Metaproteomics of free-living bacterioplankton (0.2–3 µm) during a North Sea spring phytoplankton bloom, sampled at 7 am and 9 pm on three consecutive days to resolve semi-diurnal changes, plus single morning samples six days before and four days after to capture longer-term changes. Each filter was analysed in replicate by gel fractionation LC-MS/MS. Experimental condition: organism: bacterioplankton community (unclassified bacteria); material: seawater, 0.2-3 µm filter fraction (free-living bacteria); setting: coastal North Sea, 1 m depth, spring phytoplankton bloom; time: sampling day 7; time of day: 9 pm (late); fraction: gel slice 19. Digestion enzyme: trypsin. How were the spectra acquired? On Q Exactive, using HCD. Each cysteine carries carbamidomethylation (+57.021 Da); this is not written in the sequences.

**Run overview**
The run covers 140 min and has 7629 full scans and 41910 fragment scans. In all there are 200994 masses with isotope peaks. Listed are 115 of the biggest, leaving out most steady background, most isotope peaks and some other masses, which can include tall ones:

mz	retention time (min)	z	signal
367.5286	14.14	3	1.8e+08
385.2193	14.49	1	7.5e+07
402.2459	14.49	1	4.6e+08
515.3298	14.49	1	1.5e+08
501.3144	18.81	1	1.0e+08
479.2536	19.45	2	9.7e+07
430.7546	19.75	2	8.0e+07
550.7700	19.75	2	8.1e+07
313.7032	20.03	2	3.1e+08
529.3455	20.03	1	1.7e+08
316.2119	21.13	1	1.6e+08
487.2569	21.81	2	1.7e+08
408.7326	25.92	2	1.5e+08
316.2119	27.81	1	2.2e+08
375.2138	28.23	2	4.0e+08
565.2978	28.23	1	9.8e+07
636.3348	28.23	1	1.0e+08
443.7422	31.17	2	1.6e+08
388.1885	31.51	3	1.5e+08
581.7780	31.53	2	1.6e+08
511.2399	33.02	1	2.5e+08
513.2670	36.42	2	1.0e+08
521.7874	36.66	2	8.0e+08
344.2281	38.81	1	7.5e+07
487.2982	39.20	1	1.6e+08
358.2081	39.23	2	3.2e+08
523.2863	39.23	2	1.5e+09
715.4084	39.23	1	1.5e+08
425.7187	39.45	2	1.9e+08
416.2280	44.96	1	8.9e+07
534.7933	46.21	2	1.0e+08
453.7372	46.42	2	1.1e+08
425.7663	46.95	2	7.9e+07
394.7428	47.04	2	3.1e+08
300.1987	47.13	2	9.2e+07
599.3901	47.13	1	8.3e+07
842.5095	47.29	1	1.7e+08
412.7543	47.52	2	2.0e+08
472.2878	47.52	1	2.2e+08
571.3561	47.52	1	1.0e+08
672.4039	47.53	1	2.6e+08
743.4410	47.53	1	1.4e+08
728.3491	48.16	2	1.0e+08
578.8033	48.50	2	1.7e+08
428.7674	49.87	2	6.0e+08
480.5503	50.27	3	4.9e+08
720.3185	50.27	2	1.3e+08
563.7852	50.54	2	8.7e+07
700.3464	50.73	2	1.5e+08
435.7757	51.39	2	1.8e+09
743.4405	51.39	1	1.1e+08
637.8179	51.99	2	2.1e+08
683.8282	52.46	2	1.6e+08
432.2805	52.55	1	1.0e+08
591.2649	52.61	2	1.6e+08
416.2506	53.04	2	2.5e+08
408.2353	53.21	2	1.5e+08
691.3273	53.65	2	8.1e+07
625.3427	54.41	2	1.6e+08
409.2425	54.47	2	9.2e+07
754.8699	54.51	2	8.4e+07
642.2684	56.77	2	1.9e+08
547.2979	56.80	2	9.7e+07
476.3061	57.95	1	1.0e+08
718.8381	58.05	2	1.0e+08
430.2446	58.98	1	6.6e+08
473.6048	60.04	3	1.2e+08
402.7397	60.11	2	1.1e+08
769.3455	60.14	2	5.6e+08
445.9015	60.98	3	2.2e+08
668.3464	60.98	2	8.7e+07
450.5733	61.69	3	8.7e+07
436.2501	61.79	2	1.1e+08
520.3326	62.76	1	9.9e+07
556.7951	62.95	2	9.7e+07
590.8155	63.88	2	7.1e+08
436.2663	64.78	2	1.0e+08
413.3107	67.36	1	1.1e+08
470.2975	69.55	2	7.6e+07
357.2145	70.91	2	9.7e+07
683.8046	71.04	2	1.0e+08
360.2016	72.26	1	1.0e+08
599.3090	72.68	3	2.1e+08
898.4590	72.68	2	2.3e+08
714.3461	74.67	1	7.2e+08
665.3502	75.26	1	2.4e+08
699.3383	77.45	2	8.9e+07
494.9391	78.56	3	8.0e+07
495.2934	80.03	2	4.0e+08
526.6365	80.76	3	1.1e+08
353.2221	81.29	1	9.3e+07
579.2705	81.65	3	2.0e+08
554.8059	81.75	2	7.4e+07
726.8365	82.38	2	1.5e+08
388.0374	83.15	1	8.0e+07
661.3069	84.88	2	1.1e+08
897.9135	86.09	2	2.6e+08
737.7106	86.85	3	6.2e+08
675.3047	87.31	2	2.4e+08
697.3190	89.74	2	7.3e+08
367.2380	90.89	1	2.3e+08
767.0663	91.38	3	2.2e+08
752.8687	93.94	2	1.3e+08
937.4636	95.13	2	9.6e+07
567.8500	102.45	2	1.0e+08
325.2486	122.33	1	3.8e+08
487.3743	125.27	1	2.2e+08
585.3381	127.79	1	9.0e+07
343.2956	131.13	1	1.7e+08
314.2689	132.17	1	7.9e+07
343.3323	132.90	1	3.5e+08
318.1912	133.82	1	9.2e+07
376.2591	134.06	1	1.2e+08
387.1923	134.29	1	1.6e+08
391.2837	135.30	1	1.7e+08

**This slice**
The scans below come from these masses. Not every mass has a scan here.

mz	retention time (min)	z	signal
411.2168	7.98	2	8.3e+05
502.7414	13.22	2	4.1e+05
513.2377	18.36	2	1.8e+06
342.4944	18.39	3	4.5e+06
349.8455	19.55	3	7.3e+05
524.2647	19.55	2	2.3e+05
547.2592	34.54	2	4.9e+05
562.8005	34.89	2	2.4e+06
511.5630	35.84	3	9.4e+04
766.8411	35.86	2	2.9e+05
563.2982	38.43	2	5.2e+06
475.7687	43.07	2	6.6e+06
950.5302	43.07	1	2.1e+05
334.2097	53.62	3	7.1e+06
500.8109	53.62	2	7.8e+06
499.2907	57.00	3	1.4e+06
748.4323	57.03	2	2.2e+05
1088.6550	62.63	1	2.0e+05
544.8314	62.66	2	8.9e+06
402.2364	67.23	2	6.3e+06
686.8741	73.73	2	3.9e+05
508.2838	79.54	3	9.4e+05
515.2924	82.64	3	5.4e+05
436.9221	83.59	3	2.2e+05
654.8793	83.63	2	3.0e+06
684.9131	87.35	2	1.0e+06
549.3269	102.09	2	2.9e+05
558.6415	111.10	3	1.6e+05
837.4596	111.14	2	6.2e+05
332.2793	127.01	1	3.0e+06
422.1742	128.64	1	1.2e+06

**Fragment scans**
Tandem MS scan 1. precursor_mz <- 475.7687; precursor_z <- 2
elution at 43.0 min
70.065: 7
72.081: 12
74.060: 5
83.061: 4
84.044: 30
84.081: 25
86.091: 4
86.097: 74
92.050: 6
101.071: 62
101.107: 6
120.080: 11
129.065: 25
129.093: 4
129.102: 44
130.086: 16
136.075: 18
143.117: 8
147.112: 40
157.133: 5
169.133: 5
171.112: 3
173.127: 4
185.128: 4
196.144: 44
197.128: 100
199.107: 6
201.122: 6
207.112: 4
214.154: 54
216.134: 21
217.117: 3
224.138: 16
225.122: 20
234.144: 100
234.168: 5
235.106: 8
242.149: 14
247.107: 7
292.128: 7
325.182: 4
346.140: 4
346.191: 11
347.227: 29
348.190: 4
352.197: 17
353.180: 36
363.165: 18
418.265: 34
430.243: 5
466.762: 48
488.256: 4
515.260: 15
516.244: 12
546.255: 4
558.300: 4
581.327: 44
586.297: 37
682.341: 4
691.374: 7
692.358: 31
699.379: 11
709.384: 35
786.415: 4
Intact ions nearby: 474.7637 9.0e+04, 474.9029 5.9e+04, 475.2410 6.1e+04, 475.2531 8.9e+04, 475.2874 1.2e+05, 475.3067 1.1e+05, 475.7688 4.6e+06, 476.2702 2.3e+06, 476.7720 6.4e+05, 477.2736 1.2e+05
Assignments:
234.144 → y2
86.097 → immonium L/I
101.071 → a1
214.154 → a2
466.762 → precursor-H2O++
581.327 → y5
129.102 → y1-H2O
147.112 → y1
586.297 → b5-H2O
353.180 → b3-NH3
709.384 → y6
418.265 → y4
692.358 → y6-NH3
84.044 → immonium Q-NH3
347.227 → y3
84.081 → immonium K-NH3
216.134 → y2-H2O
225.122 → b2-NH3
136.075 → immonium Y
363.165 → internal QYA
352.197 → b3-H2O
130.086 → y1-NH3
224.138 → b2-H2O
515.260 → b4-H2O
242.149 → b2
516.244 → b4-NH3
699.379 → b6-H2O
346.191 → y6-H2O++
235.106 → internal YA
691.374 → y6-H2O
292.128 → internal QY
201.122 → y4-NH3++
101.107 → immonium K
157.133 → internal AI-CO
786.415 → b7-H2O
348.190 → internal YAI
185.128 → internal AI
207.112 → internal YA-CO
217.117 → y2-NH3
Rank 1: QIQYAISK
Chance of being right: 95%

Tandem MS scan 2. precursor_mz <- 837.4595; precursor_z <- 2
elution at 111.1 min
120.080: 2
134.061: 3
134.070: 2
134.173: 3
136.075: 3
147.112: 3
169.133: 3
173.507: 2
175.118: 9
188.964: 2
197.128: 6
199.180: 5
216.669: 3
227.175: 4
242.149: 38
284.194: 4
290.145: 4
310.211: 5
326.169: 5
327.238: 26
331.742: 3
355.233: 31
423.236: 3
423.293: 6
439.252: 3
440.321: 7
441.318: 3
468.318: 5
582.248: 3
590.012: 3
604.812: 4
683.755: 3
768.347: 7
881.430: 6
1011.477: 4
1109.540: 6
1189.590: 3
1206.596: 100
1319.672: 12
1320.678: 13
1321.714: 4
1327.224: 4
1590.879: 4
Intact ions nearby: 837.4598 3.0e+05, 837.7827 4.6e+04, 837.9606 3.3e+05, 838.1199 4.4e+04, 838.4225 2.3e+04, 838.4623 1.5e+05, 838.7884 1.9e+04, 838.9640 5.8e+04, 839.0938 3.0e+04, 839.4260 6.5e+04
Assignments:
1206.596 → y10
242.149 → b3
355.233 → b4
327.238 → a4
1320.678 → y11 iso1
1319.672 → y11
175.118 → y1
440.321 → a5
768.347 → y6
881.430 → y7
197.128 → internal PV
1109.540 → y9
423.293 → internal IIPV
310.211 → internal IPV
326.169 → internal PVE
468.318 → b5
199.180 → internal LI-CO
227.175 → internal LI
290.145 → y2
284.194 → internal GLI
582.248 → y4
136.075 → immonium Y
439.252 → internal IPVE
169.133 → internal PV-CO
Rank 1: AGLIIPVEISVYEDR
Chance of being right: 99%

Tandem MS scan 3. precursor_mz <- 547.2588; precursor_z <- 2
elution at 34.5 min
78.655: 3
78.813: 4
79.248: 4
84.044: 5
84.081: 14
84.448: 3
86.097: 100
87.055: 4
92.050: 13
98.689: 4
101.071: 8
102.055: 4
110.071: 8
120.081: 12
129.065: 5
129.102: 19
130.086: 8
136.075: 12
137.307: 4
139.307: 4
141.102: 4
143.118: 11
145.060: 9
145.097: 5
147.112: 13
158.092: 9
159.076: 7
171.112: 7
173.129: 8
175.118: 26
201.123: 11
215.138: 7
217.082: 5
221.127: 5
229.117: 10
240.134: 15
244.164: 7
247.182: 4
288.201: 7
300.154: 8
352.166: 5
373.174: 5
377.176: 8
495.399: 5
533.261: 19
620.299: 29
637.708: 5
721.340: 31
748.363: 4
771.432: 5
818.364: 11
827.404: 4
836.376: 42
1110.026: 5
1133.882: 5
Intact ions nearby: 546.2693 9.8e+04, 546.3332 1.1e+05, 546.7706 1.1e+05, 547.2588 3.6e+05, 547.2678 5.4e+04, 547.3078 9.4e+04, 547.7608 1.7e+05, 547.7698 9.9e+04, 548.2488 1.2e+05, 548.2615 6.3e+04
Assignments:
86.097 → immonium L/I
836.376 → y8
721.340 → y7
620.299 → y6
175.118 → y1
533.261 → y5
240.134 → b3-H2O
201.123 → internal SL
818.364 → y8-H2O
229.117 → internal LD
145.060 → b2
158.092 → y1-NH3
377.176 → y3
173.129 → internal SL-CO
373.174 → b4
217.082 → internal DT
352.166 → y7-H2O++
Rank 1: GSLDTSGVSDR
Chance of being right: 99%

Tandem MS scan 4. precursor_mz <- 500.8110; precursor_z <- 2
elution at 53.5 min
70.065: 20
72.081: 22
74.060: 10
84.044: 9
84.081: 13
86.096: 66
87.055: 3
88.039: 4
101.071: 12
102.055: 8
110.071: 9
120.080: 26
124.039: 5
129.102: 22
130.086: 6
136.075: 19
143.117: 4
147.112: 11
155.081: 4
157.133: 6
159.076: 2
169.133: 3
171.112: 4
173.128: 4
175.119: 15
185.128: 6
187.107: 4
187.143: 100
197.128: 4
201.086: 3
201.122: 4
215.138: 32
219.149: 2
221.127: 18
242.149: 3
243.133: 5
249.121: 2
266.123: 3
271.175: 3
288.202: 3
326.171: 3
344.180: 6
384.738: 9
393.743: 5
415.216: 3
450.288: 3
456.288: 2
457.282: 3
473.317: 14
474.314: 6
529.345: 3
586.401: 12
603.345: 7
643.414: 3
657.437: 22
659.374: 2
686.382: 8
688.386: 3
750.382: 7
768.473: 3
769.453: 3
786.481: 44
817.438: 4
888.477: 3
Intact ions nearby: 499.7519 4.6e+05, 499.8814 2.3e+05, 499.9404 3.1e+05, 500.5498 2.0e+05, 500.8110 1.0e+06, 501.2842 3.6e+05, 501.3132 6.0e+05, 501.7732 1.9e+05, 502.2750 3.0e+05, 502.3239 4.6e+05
Assignments:
187.143 → a2
86.096 → immonium L/I
786.481 → y7
215.138 → b2
657.437 → y6
175.119 → y1
473.317 → y4
84.081 → immonium K-NH3
586.401 → y5
74.060 → a1
384.738 → y7-H2O++
84.044 → immonium E-H2O
102.055 → immonium E
185.128 → internal AL
344.180 → b3
157.133 → internal AL-CO
393.743 → y7++
243.133 → internal LE
143.117 → internal LG-CO
171.112 → internal LG
197.128 → b2-H2O
201.086 → internal EA
450.288 → y8++
769.453 → y7-NH3
326.171 → b3-H2O
415.216 → b4
242.149 → internal ALG
768.473 → y7-H2O
456.288 → y4-NH3
Rank 1: TLEALGLKR
Chance of being right: 98%

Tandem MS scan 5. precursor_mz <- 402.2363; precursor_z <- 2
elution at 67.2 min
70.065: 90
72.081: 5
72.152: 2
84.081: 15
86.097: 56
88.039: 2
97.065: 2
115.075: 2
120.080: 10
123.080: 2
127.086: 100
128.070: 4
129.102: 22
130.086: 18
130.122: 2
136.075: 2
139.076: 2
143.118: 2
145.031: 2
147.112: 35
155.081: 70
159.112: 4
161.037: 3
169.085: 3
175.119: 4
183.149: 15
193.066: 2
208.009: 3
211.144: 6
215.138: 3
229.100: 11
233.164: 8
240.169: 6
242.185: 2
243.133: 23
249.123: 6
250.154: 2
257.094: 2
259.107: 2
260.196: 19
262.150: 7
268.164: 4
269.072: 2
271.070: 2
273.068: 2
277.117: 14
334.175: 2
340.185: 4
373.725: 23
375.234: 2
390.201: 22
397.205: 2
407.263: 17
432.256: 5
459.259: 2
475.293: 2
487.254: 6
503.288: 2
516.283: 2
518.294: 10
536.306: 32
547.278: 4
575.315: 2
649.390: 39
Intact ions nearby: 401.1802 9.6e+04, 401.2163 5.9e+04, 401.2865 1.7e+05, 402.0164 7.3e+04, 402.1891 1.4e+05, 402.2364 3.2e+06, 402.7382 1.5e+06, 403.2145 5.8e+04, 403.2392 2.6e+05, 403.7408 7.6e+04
Assignments:
127.086 → a2
70.065 → immonium P
155.081 → b2
86.097 → immonium L/I
649.390 → y5
147.112 → y1
536.306 → y4
373.725 → y6++
243.133 → internal IE
129.102 → y1-H2O
390.201 → internal IEF
260.196 → y2
130.086 → y1-NH3
407.263 → y3
84.081 → immonium K-NH3
183.149 → internal PI-CO
277.117 → internal EF
120.080 → immonium F
518.294 → y4-H2O
211.144 → internal PI
249.123 → internal EF-CO
487.254 → internal PIEF
240.169 → a3
340.185 → internal PIE
268.164 → b3
215.138 → internal IE-CO
503.288 → internal IEFI
242.185 → y2-H2O
397.205 → b4
250.154 → b3-H2O
259.107 → internal EF-H2O
Rank 1: GPIEFIK
Chance of being right: 99%

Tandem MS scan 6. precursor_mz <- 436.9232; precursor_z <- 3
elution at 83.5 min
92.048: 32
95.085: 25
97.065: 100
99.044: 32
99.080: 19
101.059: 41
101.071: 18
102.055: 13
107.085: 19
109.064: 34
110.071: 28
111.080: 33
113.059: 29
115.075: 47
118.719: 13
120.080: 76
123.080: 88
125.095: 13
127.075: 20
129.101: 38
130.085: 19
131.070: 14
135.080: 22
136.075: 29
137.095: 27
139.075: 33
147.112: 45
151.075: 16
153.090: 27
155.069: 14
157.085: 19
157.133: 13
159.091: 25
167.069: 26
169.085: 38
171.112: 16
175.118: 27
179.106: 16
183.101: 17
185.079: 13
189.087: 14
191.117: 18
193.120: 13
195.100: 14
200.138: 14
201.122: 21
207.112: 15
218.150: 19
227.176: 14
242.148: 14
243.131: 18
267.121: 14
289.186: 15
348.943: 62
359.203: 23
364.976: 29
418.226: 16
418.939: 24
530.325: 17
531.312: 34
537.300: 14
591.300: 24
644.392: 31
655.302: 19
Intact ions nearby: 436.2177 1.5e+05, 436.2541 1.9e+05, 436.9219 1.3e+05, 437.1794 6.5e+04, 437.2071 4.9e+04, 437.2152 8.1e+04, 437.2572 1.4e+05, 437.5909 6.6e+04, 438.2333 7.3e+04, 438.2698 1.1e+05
Assignments:
147.112 → y1
129.101 → y1-H2O
531.312 → y5
644.392 → y6
201.122 → y2-NH3
218.150 → y2
130.085 → y1-NH3
101.071 → immonium Q
418.226 → y4
171.112 → a2
289.186 → y3
537.300 → b6
200.138 → y2-H2O
102.055 → immonium E
Rank 1: TPPAAVQLLEAAK
Chance of being right: 90%

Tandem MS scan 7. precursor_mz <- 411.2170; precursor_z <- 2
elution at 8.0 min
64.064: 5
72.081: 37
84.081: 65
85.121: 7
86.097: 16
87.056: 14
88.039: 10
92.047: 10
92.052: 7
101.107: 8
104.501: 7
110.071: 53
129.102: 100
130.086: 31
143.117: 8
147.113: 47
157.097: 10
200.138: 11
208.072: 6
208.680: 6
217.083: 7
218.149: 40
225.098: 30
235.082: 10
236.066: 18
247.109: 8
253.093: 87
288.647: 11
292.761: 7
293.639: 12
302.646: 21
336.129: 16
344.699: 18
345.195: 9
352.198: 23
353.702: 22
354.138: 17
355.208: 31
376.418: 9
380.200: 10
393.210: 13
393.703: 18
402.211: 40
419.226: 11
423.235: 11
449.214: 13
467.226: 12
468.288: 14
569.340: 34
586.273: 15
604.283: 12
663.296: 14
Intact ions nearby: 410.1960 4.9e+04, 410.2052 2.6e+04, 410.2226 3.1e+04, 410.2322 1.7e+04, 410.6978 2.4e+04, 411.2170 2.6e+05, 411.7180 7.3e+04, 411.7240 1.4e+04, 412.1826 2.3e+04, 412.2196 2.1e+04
Assignments:
129.102 → y1-H2O
253.093 → b2
84.081 → immonium K-NH3
110.071 → immonium H
147.113 → y1
402.211 → precursor-H2O++
218.149 → y2
569.340 → y5
355.208 → y3
130.086 → y1-NH3
225.098 → a2
352.198 → internal HTL
353.702 → y6++
302.646 → b5++
344.699 → y6-H2O++
354.138 → b3
336.129 → b3-H2O
86.097 → immonium L/I
586.273 → b5-H2O
468.288 → y4
449.214 → b4-H2O
604.283 → b5
467.226 → b4
293.639 → b5-H2O++
200.138 → y2-H2O
423.235 → internal TLHA
88.039 → a1
235.082 → b2-H2O
345.195 → y6-NH3++
101.107 → immonium K
Rank 1: DHTLHAK
Chance of being right: 99%

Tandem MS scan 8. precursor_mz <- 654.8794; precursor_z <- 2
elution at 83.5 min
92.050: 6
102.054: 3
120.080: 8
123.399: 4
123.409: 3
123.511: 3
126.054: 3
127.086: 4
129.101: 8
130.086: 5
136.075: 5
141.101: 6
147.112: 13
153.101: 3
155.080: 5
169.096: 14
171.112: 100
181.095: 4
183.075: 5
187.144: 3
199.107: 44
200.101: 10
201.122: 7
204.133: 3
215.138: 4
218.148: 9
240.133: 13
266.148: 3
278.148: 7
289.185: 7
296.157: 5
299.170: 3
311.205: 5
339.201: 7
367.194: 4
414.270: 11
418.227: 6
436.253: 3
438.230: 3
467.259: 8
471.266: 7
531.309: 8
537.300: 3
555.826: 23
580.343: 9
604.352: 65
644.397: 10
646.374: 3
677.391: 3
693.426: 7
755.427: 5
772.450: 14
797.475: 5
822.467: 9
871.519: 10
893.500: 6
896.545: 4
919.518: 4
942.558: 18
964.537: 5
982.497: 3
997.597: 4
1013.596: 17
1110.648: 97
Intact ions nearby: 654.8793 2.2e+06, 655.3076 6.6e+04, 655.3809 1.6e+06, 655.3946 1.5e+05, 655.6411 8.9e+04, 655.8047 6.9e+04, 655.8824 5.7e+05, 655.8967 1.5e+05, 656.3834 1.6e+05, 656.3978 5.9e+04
The same neutral mass as scan 6, at another charge and at about the same time. Shared peaks include that scan's b6, y1, y2, y3, y4, y5 and y6.
Assignments:
171.112 → a2
1110.648 → y11
604.352 → y12++
199.107 → b2
555.826 → y11++
942.558 → y9
1013.596 → y10
772.450 → y7
169.096 → internal PA
240.133 → internal PAA
147.112 → y1
644.397 → y6
871.519 → y8
580.343 → internal PAAVQL
218.148 → y2
531.309 → y5
467.259 → internal PAAVQ
129.101 → y1-H2O
289.185 → y3
339.201 → a4
278.148 → b3-H2O
201.122 → y2-NH3
418.227 → y4
141.101 → internal PA-CO
755.427 → y7-NH3
130.086 → y1-NH3
296.157 → b3
181.095 → b2-H2O
367.194 → b4
102.054 → immonium E
299.170 → internal AVQ
438.230 → b5
436.253 → internal PPAAV
266.148 → internal PPA
537.300 → b6
Rank 1: TPPAAVQLLEAAK
Chance of being right: 99%

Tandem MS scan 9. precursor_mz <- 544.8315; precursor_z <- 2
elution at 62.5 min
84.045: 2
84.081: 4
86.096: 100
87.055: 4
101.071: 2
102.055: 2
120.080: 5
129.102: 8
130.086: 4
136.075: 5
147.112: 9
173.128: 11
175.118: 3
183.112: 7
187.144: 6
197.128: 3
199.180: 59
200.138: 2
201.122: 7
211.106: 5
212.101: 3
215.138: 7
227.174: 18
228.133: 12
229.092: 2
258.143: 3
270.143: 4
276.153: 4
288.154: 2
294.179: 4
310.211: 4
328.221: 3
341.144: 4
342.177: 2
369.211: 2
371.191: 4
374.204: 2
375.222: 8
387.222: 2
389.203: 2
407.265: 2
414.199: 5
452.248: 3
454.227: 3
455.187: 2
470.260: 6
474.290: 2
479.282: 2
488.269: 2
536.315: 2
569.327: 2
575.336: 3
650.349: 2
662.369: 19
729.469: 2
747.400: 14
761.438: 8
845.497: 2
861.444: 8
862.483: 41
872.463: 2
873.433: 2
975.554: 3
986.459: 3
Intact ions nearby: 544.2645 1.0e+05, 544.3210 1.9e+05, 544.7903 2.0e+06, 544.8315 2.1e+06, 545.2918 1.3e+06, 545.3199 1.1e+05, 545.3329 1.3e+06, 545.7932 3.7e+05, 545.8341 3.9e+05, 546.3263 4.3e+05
Assignments:
86.096 → immonium L/I
199.180 → a2
862.483 → y8
662.369 → y6
227.174 → b2
173.128 → internal TV-CO
147.112 → y1
375.222 → y3
129.102 → y1-H2O
761.438 → y7
183.112 → internal TV-H2O
201.122 → internal TV
215.138 → internal IT
187.144 → internal IT-CO
310.211 → b3-H2O
84.081 → immonium K-NH3
130.086 → y1-NH3
270.143 → internal TVS-H2O
276.153 → y2
328.221 → b3
258.143 → y2-H2O
197.128 → internal IT-H2O
575.336 → y5
536.315 → precursor-NH3++
288.154 → internal TVS
474.290 → y4
102.055 → immonium E
387.222 → internal VSTV
84.045 → immonium E-H2O
479.282 → y9-H2O++
389.203 → internal TVST
Rank 1: LITVSTVVEK
Chance of being right: 99%

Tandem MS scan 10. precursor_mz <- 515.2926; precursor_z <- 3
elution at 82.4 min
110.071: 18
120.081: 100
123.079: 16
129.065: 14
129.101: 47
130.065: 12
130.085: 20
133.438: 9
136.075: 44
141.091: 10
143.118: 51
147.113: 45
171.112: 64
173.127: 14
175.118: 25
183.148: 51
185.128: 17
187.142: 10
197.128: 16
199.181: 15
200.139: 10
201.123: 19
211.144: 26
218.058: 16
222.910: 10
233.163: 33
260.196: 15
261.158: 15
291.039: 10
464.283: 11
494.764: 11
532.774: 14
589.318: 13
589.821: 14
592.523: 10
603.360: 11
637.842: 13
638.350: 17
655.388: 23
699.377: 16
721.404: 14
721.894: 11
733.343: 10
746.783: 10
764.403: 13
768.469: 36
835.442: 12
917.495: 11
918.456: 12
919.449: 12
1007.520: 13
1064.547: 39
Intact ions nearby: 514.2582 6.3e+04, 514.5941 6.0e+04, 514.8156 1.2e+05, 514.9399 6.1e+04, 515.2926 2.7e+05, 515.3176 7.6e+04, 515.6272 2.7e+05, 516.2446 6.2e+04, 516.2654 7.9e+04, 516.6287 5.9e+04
Assignments:
120.081 → immonium F
171.112 → b2
183.148 → internal PL-CO
143.118 → a2
129.101 → y1-H2O
147.113 → y1
136.075 → immonium Y
1064.547 → y10
233.163 → internal FL-CO
211.144 → internal PL
130.085 → y1-NH3
110.071 → immonium H
197.128 → internal VP
699.377 → b14++
261.158 → internal FL
260.196 → y2
589.821 → y11++ iso1
532.774 → y10++
1007.520 → y9
637.842 → y12++
589.318 → y11++
764.403 → y6
835.442 → y7
464.283 → y4
Rank 1: VAVPLGTAAHYGFLK
Chance of being right: 99%

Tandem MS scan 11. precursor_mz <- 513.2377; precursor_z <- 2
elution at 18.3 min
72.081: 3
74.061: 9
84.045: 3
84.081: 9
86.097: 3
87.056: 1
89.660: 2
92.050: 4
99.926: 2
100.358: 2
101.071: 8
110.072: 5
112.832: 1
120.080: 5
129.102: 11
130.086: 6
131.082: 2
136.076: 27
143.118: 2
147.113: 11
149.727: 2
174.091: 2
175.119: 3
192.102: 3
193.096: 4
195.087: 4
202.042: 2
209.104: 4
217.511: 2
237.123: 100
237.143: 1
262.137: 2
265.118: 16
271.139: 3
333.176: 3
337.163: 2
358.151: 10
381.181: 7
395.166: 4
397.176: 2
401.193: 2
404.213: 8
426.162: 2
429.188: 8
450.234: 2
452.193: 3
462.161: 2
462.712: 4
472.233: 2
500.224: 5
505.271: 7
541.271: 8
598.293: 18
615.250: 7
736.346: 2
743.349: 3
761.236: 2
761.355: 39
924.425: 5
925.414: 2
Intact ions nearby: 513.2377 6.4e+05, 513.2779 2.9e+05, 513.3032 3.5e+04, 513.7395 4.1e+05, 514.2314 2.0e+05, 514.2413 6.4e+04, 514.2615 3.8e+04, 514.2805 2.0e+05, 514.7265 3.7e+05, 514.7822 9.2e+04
Assignments:
237.123 → a2
761.355 → y7
136.076 → immonium Y
598.293 → y6
265.118 → b2
129.102 → y1-H2O
147.113 → y1
358.151 → internal YGH
84.081 → immonium K-NH3
74.061 → a1
404.213 → y4
541.271 → y5
429.188 → internal YGHA
381.181 → y7++
130.086 → y1-NH3
924.425 → y8
110.072 → immonium H
395.166 → internal HAAD
462.712 → y8++
209.104 → internal HA
195.087 → internal GH
743.349 → y7-H2O
333.176 → y3
271.139 → y5++
337.163 → internal GHAA
262.137 → y2
Rank 1: TYYGHAADK
Chance of being right: 99%

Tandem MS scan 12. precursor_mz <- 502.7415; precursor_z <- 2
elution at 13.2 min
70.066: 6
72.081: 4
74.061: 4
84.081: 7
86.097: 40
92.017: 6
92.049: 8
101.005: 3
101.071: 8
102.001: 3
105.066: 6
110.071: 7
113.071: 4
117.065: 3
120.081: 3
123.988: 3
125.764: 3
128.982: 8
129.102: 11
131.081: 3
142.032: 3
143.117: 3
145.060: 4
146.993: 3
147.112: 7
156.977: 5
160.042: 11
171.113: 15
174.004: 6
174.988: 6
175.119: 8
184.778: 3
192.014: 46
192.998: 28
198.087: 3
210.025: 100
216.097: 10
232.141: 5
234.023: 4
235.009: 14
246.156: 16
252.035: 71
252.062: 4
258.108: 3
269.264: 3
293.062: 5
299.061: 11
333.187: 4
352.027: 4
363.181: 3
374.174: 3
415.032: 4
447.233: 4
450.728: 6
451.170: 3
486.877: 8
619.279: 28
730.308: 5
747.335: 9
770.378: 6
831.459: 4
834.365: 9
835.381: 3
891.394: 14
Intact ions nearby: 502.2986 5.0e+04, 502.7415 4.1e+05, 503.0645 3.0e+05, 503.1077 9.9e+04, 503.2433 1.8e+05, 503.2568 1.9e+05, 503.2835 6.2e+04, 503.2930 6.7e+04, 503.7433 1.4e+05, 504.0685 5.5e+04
Assignments: no assignments
Rank 1: no reliable match

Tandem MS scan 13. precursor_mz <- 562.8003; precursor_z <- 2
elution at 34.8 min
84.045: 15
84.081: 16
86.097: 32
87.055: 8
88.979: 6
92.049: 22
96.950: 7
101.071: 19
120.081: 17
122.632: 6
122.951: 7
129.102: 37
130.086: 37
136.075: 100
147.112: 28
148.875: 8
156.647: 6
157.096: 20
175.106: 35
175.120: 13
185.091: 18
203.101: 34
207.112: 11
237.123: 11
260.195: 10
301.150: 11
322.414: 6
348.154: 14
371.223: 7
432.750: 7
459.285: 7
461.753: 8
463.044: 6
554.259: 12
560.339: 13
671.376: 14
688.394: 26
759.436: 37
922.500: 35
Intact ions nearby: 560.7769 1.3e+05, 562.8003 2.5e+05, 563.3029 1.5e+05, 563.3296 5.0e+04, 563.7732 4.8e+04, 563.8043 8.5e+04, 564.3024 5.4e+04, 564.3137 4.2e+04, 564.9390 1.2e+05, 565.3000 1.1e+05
Assignments:
136.075 → immonium Y
759.436 → y7
129.102 → y1-H2O
130.086 → y1-NH3
175.106 → a2
922.500 → y8
203.101 → b2
86.097 → immonium L/I
147.112 → y1
688.394 → y6
101.071 → immonium Q
185.091 → b2-H2O
84.081 → immonium K-NH3
84.045 → immonium Q-NH3
348.154 → b3-H2O
671.376 → y6-NH3
560.339 → y5
301.150 → internal AQT
260.195 → y2
461.753 → y8++
459.285 → y4
371.223 → y3-NH3
Rank 1: TTYAQTAQIK
Chance of being right: 99%

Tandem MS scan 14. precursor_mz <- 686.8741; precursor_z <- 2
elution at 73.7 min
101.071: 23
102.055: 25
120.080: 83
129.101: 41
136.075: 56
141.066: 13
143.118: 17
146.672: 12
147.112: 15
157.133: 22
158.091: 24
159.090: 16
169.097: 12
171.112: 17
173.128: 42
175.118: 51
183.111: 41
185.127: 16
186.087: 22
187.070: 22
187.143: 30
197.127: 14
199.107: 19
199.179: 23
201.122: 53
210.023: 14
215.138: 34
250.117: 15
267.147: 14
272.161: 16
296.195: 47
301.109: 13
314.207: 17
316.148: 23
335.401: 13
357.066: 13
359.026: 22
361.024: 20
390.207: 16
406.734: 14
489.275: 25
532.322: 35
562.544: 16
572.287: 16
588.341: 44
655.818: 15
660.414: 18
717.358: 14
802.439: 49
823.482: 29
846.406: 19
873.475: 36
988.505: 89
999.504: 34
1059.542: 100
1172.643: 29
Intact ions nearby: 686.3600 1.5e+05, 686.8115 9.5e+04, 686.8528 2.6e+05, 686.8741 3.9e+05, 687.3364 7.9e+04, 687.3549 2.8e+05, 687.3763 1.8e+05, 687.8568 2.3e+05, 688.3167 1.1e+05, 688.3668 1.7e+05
Assignments:
1059.542 → y11
988.505 → y10
201.122 → b2
802.439 → y8
296.195 → b3-H2O
588.341 → y6
173.128 → a2
183.111 → b2-H2O
873.475 → y9
489.275 → y5
314.207 → b3
390.207 → y4
Rank 1: VTIADADVVVSGGR[Methyl]
Chance of being right: 70%

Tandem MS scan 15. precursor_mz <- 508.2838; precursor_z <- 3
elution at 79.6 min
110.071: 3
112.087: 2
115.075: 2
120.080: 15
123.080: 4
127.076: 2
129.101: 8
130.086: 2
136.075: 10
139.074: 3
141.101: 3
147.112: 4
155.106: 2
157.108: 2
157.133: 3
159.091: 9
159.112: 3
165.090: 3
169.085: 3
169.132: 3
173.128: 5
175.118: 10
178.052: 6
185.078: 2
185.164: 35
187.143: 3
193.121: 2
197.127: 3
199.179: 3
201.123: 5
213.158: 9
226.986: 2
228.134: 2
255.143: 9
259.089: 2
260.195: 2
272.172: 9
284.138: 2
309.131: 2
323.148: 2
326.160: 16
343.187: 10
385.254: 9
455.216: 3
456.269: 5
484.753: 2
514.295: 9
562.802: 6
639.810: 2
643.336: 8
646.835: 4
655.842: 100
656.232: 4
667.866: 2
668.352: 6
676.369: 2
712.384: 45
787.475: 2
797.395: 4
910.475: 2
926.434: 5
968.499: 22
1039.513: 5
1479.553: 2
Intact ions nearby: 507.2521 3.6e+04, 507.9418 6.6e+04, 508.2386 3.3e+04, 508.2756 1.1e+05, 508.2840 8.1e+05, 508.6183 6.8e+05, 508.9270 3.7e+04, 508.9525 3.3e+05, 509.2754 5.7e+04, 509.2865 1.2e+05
Assignments:
655.842 → y10++
712.384 → y11++
185.164 → a2
968.499 → y8
175.118 → y1
343.187 → internal WR
213.158 → b2
385.254 → y3
272.172 → y2
514.295 → y4
255.143 → y2-NH3
159.091 → immonium W
643.336 → y5
562.802 → y9++
456.269 → internal LWR
646.835 → y10-H2O++
197.127 → internal PV
169.132 → internal PV-CO
484.753 → y8++
259.089 → internal EE
112.087 → immonium R-NH3
157.108 → y1-H2O
Rank 1: VLWRPVEEELPR
Chance of being right: 99%

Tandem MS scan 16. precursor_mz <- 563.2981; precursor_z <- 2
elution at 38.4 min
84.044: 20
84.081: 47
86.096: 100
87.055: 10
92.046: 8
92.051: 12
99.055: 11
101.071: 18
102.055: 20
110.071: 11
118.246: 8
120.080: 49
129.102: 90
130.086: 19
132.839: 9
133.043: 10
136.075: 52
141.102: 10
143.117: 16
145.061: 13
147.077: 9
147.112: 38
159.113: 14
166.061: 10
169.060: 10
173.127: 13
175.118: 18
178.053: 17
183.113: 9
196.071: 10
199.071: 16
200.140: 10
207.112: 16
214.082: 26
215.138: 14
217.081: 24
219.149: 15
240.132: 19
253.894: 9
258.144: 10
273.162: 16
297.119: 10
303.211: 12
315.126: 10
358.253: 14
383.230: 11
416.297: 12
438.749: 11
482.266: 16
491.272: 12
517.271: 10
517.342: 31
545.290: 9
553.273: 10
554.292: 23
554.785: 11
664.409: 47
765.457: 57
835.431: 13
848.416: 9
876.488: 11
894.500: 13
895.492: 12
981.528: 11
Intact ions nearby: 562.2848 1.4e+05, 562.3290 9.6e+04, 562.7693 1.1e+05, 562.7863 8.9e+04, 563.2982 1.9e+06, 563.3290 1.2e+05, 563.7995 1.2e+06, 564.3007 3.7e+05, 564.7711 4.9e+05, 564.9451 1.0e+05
Assignments:
86.096 → immonium L/I
129.102 → y1-H2O
765.457 → y6
120.080 → immonium F
664.409 → y5
84.081 → immonium K-NH3
147.112 → y1
517.342 → y4
214.082 → b3-H2O
217.081 → internal SE
554.292 → precursor-H2O++
102.055 → immonium E
84.044 → immonium E-H2O
130.086 → y1-NH3
482.266 → y8-H2O++
199.071 → internal SE-H2O
215.138 → internal TI
894.500 → y7
145.061 → b2
491.272 → y8++
416.297 → y3
303.211 → y2
876.488 → y7-H2O
981.528 → y8
554.785 → precursor-NH3++
438.749 → y7-H2O++
383.230 → y6++
Rank 1: GSSETFTIRK
Chance of being right: 99%

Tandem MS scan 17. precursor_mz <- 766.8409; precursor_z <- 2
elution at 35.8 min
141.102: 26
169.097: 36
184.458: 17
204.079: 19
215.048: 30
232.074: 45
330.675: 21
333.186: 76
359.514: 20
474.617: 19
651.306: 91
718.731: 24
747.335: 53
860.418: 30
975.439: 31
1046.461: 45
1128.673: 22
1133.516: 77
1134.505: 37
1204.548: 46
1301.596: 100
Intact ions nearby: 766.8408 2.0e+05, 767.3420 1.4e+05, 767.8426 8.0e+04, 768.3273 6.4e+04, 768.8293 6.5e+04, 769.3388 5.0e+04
Assignments:
1301.596 → y13
651.306 → y13++
1133.516 → y11
333.186 → y3
747.335 → y7
1204.548 → y12
232.074 → b2
169.097 → internal PA
975.439 → y9
860.418 → y8
141.102 → internal PA-CO
204.079 → a2
Rank 1: ACPASADLNNADGTR
Chance of being right: 99%

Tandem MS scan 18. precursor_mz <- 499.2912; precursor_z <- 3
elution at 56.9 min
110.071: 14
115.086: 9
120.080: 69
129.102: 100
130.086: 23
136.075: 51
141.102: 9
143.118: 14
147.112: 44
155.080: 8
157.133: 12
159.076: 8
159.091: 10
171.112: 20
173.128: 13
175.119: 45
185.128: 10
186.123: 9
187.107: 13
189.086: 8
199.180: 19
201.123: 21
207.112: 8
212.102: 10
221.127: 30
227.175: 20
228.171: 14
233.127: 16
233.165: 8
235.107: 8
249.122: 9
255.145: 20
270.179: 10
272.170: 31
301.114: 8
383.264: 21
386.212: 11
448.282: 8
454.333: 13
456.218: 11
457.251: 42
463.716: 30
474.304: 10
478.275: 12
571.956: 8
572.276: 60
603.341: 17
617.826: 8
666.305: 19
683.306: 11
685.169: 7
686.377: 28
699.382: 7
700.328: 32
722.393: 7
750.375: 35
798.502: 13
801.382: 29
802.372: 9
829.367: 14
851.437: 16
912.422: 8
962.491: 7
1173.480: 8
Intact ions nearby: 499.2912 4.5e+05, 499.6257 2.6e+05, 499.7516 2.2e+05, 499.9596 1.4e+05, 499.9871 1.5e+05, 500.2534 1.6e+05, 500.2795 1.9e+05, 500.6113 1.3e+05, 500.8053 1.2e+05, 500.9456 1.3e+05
Assignments:
572.276 → y5
175.119 → y1
457.251 → y4
700.328 → y6
272.170 → y2
801.382 → y7
255.145 → y2-NH3
228.171 → b2
454.333 → b4
683.306 → y6-NH3
456.218 → y8-H2O++
386.212 → y3
301.114 → internal DAN
912.422 → y8-NH3
Rank 1: VKLLIQTQDANPR
Chance of being right: 99%

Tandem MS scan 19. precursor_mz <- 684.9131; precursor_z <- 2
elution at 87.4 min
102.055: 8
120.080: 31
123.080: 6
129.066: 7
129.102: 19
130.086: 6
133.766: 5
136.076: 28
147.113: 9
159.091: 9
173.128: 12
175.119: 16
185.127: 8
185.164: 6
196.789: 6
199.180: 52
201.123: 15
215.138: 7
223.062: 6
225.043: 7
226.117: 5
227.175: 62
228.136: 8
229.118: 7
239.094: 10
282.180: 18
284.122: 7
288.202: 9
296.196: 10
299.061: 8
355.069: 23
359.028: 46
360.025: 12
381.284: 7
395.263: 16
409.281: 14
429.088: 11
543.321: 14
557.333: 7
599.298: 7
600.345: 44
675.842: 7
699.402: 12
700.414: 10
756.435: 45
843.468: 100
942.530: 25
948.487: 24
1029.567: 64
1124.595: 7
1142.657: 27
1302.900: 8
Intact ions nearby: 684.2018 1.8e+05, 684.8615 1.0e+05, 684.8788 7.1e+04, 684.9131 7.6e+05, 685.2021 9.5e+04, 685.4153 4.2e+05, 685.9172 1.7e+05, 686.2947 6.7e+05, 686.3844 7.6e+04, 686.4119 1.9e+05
Assignments:
843.468 → y9
1029.567 → y11
227.175 → b2
199.180 → a2
756.435 → y8
600.345 → y6
1142.657 → y12
942.530 → y10
175.119 → y1
201.123 → internal IS
543.321 → y5
409.281 → b4-H2O
173.128 → internal IS-CO
185.127 → internal IA
Rank 1: LLISVSGVGPSIAR
Chance of being right: 99%

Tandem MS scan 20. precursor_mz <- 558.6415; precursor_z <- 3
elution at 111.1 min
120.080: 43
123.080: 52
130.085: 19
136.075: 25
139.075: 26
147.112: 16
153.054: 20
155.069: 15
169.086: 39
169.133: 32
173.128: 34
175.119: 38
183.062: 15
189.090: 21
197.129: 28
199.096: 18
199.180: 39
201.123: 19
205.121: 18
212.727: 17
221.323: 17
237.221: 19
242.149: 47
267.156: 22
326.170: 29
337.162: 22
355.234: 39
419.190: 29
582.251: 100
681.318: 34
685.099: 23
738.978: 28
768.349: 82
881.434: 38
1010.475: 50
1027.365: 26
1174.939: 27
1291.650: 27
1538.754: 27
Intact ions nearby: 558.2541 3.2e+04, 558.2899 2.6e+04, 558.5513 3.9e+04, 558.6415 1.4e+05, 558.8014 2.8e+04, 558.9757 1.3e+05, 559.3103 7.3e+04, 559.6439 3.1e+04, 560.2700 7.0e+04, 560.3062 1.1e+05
The same neutral mass as scan 2, at another charge and at about the same time. Recurring here: that scan's b3, b4, y1, y4, y6 and y7.
Assignments:
582.251 → y4
768.349 → y6
1010.475 → y8
242.149 → b3
355.234 → b4
881.434 → y7
175.119 → y1
681.318 → y5
419.190 → y3
326.170 → internal PVE
136.075 → immonium Y
Rank 1: AGLIIPVEISVYEDR
Chance of being right: 99%

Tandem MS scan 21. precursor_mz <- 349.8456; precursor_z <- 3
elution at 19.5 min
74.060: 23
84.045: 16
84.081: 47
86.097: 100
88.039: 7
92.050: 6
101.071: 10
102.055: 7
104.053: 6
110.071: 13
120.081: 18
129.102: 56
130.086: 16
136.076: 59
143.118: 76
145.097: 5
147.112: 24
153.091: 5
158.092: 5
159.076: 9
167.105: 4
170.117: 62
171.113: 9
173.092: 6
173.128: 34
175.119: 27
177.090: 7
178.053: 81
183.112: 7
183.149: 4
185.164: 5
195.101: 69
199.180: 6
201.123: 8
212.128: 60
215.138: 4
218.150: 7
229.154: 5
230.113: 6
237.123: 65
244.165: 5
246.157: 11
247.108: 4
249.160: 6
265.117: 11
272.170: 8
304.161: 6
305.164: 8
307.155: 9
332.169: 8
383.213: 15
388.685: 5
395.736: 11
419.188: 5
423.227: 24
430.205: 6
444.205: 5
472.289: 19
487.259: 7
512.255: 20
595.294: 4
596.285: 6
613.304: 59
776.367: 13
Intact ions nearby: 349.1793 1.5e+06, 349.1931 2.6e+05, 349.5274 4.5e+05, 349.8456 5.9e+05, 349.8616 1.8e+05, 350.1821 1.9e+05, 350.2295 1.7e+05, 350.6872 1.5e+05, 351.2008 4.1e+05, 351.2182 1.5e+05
Assignments:
143.118 → a2
136.076 → immonium Y
613.304 → y5
175.119 → y1
74.060 → immonium T
512.255 → y4
84.045 → immonium E-H2O
383.213 → y3
110.071 → immonium H
776.367 → y6
246.157 → y2
171.113 → b2
307.155 → y5++
102.055 → immonium E
596.285 → y5-NH3
430.205 → y7-H2O++
388.685 → y6++
158.092 → y1-NH3
244.165 → a3
595.294 → y5-H2O
Rank 1: AVTYTEHAR
Chance of being right: 99%

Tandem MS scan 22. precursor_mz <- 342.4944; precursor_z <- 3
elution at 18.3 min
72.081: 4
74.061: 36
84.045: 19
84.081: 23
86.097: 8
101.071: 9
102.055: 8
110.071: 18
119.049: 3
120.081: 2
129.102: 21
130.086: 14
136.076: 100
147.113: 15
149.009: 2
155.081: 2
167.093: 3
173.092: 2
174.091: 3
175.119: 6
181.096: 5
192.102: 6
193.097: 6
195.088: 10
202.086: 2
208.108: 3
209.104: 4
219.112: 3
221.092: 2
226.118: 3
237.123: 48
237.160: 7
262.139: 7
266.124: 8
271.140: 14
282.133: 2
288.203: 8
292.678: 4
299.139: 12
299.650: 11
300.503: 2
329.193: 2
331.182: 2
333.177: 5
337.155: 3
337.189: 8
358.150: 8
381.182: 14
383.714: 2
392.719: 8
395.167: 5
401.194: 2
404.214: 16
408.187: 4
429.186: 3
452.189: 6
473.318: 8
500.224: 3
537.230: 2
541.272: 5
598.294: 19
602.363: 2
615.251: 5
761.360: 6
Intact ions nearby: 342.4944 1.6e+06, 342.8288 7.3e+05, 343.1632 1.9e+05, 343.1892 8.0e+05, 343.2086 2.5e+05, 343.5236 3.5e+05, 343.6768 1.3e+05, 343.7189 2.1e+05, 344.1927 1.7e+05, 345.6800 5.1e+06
Same neutral mass as scan 11, in a different charge state and at about the same time. Recurring here: scan 11's y2, y3, y4, y5, y5++, y6, y7 and y7++.
Assignments:
136.076 → immonium Y
237.123 → a2
74.061 → y1++
84.081 → immonium K-NH3
129.102 → y1-H2O
598.294 → y6
110.071 → immonium H
404.214 → y4
147.113 → y1
130.086 → y1-NH3
271.140 → y5++
381.182 → y7++
299.650 → y6++
195.088 → internal GH
266.124 → internal GHA
358.150 → internal YGH
262.139 → y2
193.097 → internal YG-CO
761.360 → y7
333.177 → y3
395.167 → internal HAAD
541.272 → y5
209.104 → internal HA
167.093 → y3++
429.186 → internal YGHA
221.092 → internal YG
Rank 1: TYYGHAADK
Chance of being right: 99%

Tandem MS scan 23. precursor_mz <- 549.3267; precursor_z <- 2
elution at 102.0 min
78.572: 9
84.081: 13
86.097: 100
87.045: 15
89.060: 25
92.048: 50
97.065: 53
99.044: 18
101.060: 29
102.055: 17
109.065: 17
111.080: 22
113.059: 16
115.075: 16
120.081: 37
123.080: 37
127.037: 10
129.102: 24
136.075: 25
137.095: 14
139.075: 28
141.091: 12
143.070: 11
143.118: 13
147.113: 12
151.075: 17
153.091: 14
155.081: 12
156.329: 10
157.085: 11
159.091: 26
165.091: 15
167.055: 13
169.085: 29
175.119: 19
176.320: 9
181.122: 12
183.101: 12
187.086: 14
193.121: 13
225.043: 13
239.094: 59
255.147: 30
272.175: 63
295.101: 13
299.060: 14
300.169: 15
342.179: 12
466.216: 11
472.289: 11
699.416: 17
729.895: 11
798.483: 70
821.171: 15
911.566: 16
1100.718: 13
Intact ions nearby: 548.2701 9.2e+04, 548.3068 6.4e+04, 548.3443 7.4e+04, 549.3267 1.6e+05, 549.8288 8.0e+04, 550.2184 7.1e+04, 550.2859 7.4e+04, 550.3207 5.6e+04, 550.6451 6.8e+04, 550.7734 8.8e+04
Assignments:
86.097 → immonium L/I
798.483 → y7
272.175 → a2
159.091 → immonium W
175.119 → y1
699.416 → y6
911.566 → y8
300.169 → b2
342.179 → y3-NH3
472.289 → y4
Rank 1: WIVNLLPSR
Chance of being right: 80%

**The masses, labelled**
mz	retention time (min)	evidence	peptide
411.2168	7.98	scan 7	DHTLHAK
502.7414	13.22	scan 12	unknown
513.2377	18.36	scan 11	TYYGHAADK
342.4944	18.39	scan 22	TYYGHAADK
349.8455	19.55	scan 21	AVTYTEHAR
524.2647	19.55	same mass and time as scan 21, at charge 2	AVTYTEHAR
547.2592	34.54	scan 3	GSLDTSGVSDR
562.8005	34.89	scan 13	TTYAQTAQIK
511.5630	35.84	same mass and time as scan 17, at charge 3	ACPASADLNNADGTR
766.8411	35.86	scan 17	ACPASADLNNADGTR
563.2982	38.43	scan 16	GSSETFTIRK
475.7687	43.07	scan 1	QIQYAISK
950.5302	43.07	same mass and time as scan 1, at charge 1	QIQYAISK
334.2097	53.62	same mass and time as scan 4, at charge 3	TLEALGLKR
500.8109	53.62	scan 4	TLEALGLKR
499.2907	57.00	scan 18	VKLLIQTQDANPR
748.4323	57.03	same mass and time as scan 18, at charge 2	VKLLIQTQDANPR
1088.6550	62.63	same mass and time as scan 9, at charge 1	LITVSTVVEK
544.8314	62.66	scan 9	LITVSTVVEK
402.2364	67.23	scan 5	GPIEFIK
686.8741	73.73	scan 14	VTIADADVVVSGGR[Methyl] (uncertain)
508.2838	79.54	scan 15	VLWRPVEEELPR
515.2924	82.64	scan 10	VAVPLGTAAHYGFLK
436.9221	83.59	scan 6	TPPAAVQLLEAAK
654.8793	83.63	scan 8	TPPAAVQLLEAAK
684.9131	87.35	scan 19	LLISVSGVGPSIAR
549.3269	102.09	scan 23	WIVNLLPSR (uncertain)
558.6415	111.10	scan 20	AGLIIPVEISVYEDR
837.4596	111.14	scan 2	AGLIIPVEISVYEDR
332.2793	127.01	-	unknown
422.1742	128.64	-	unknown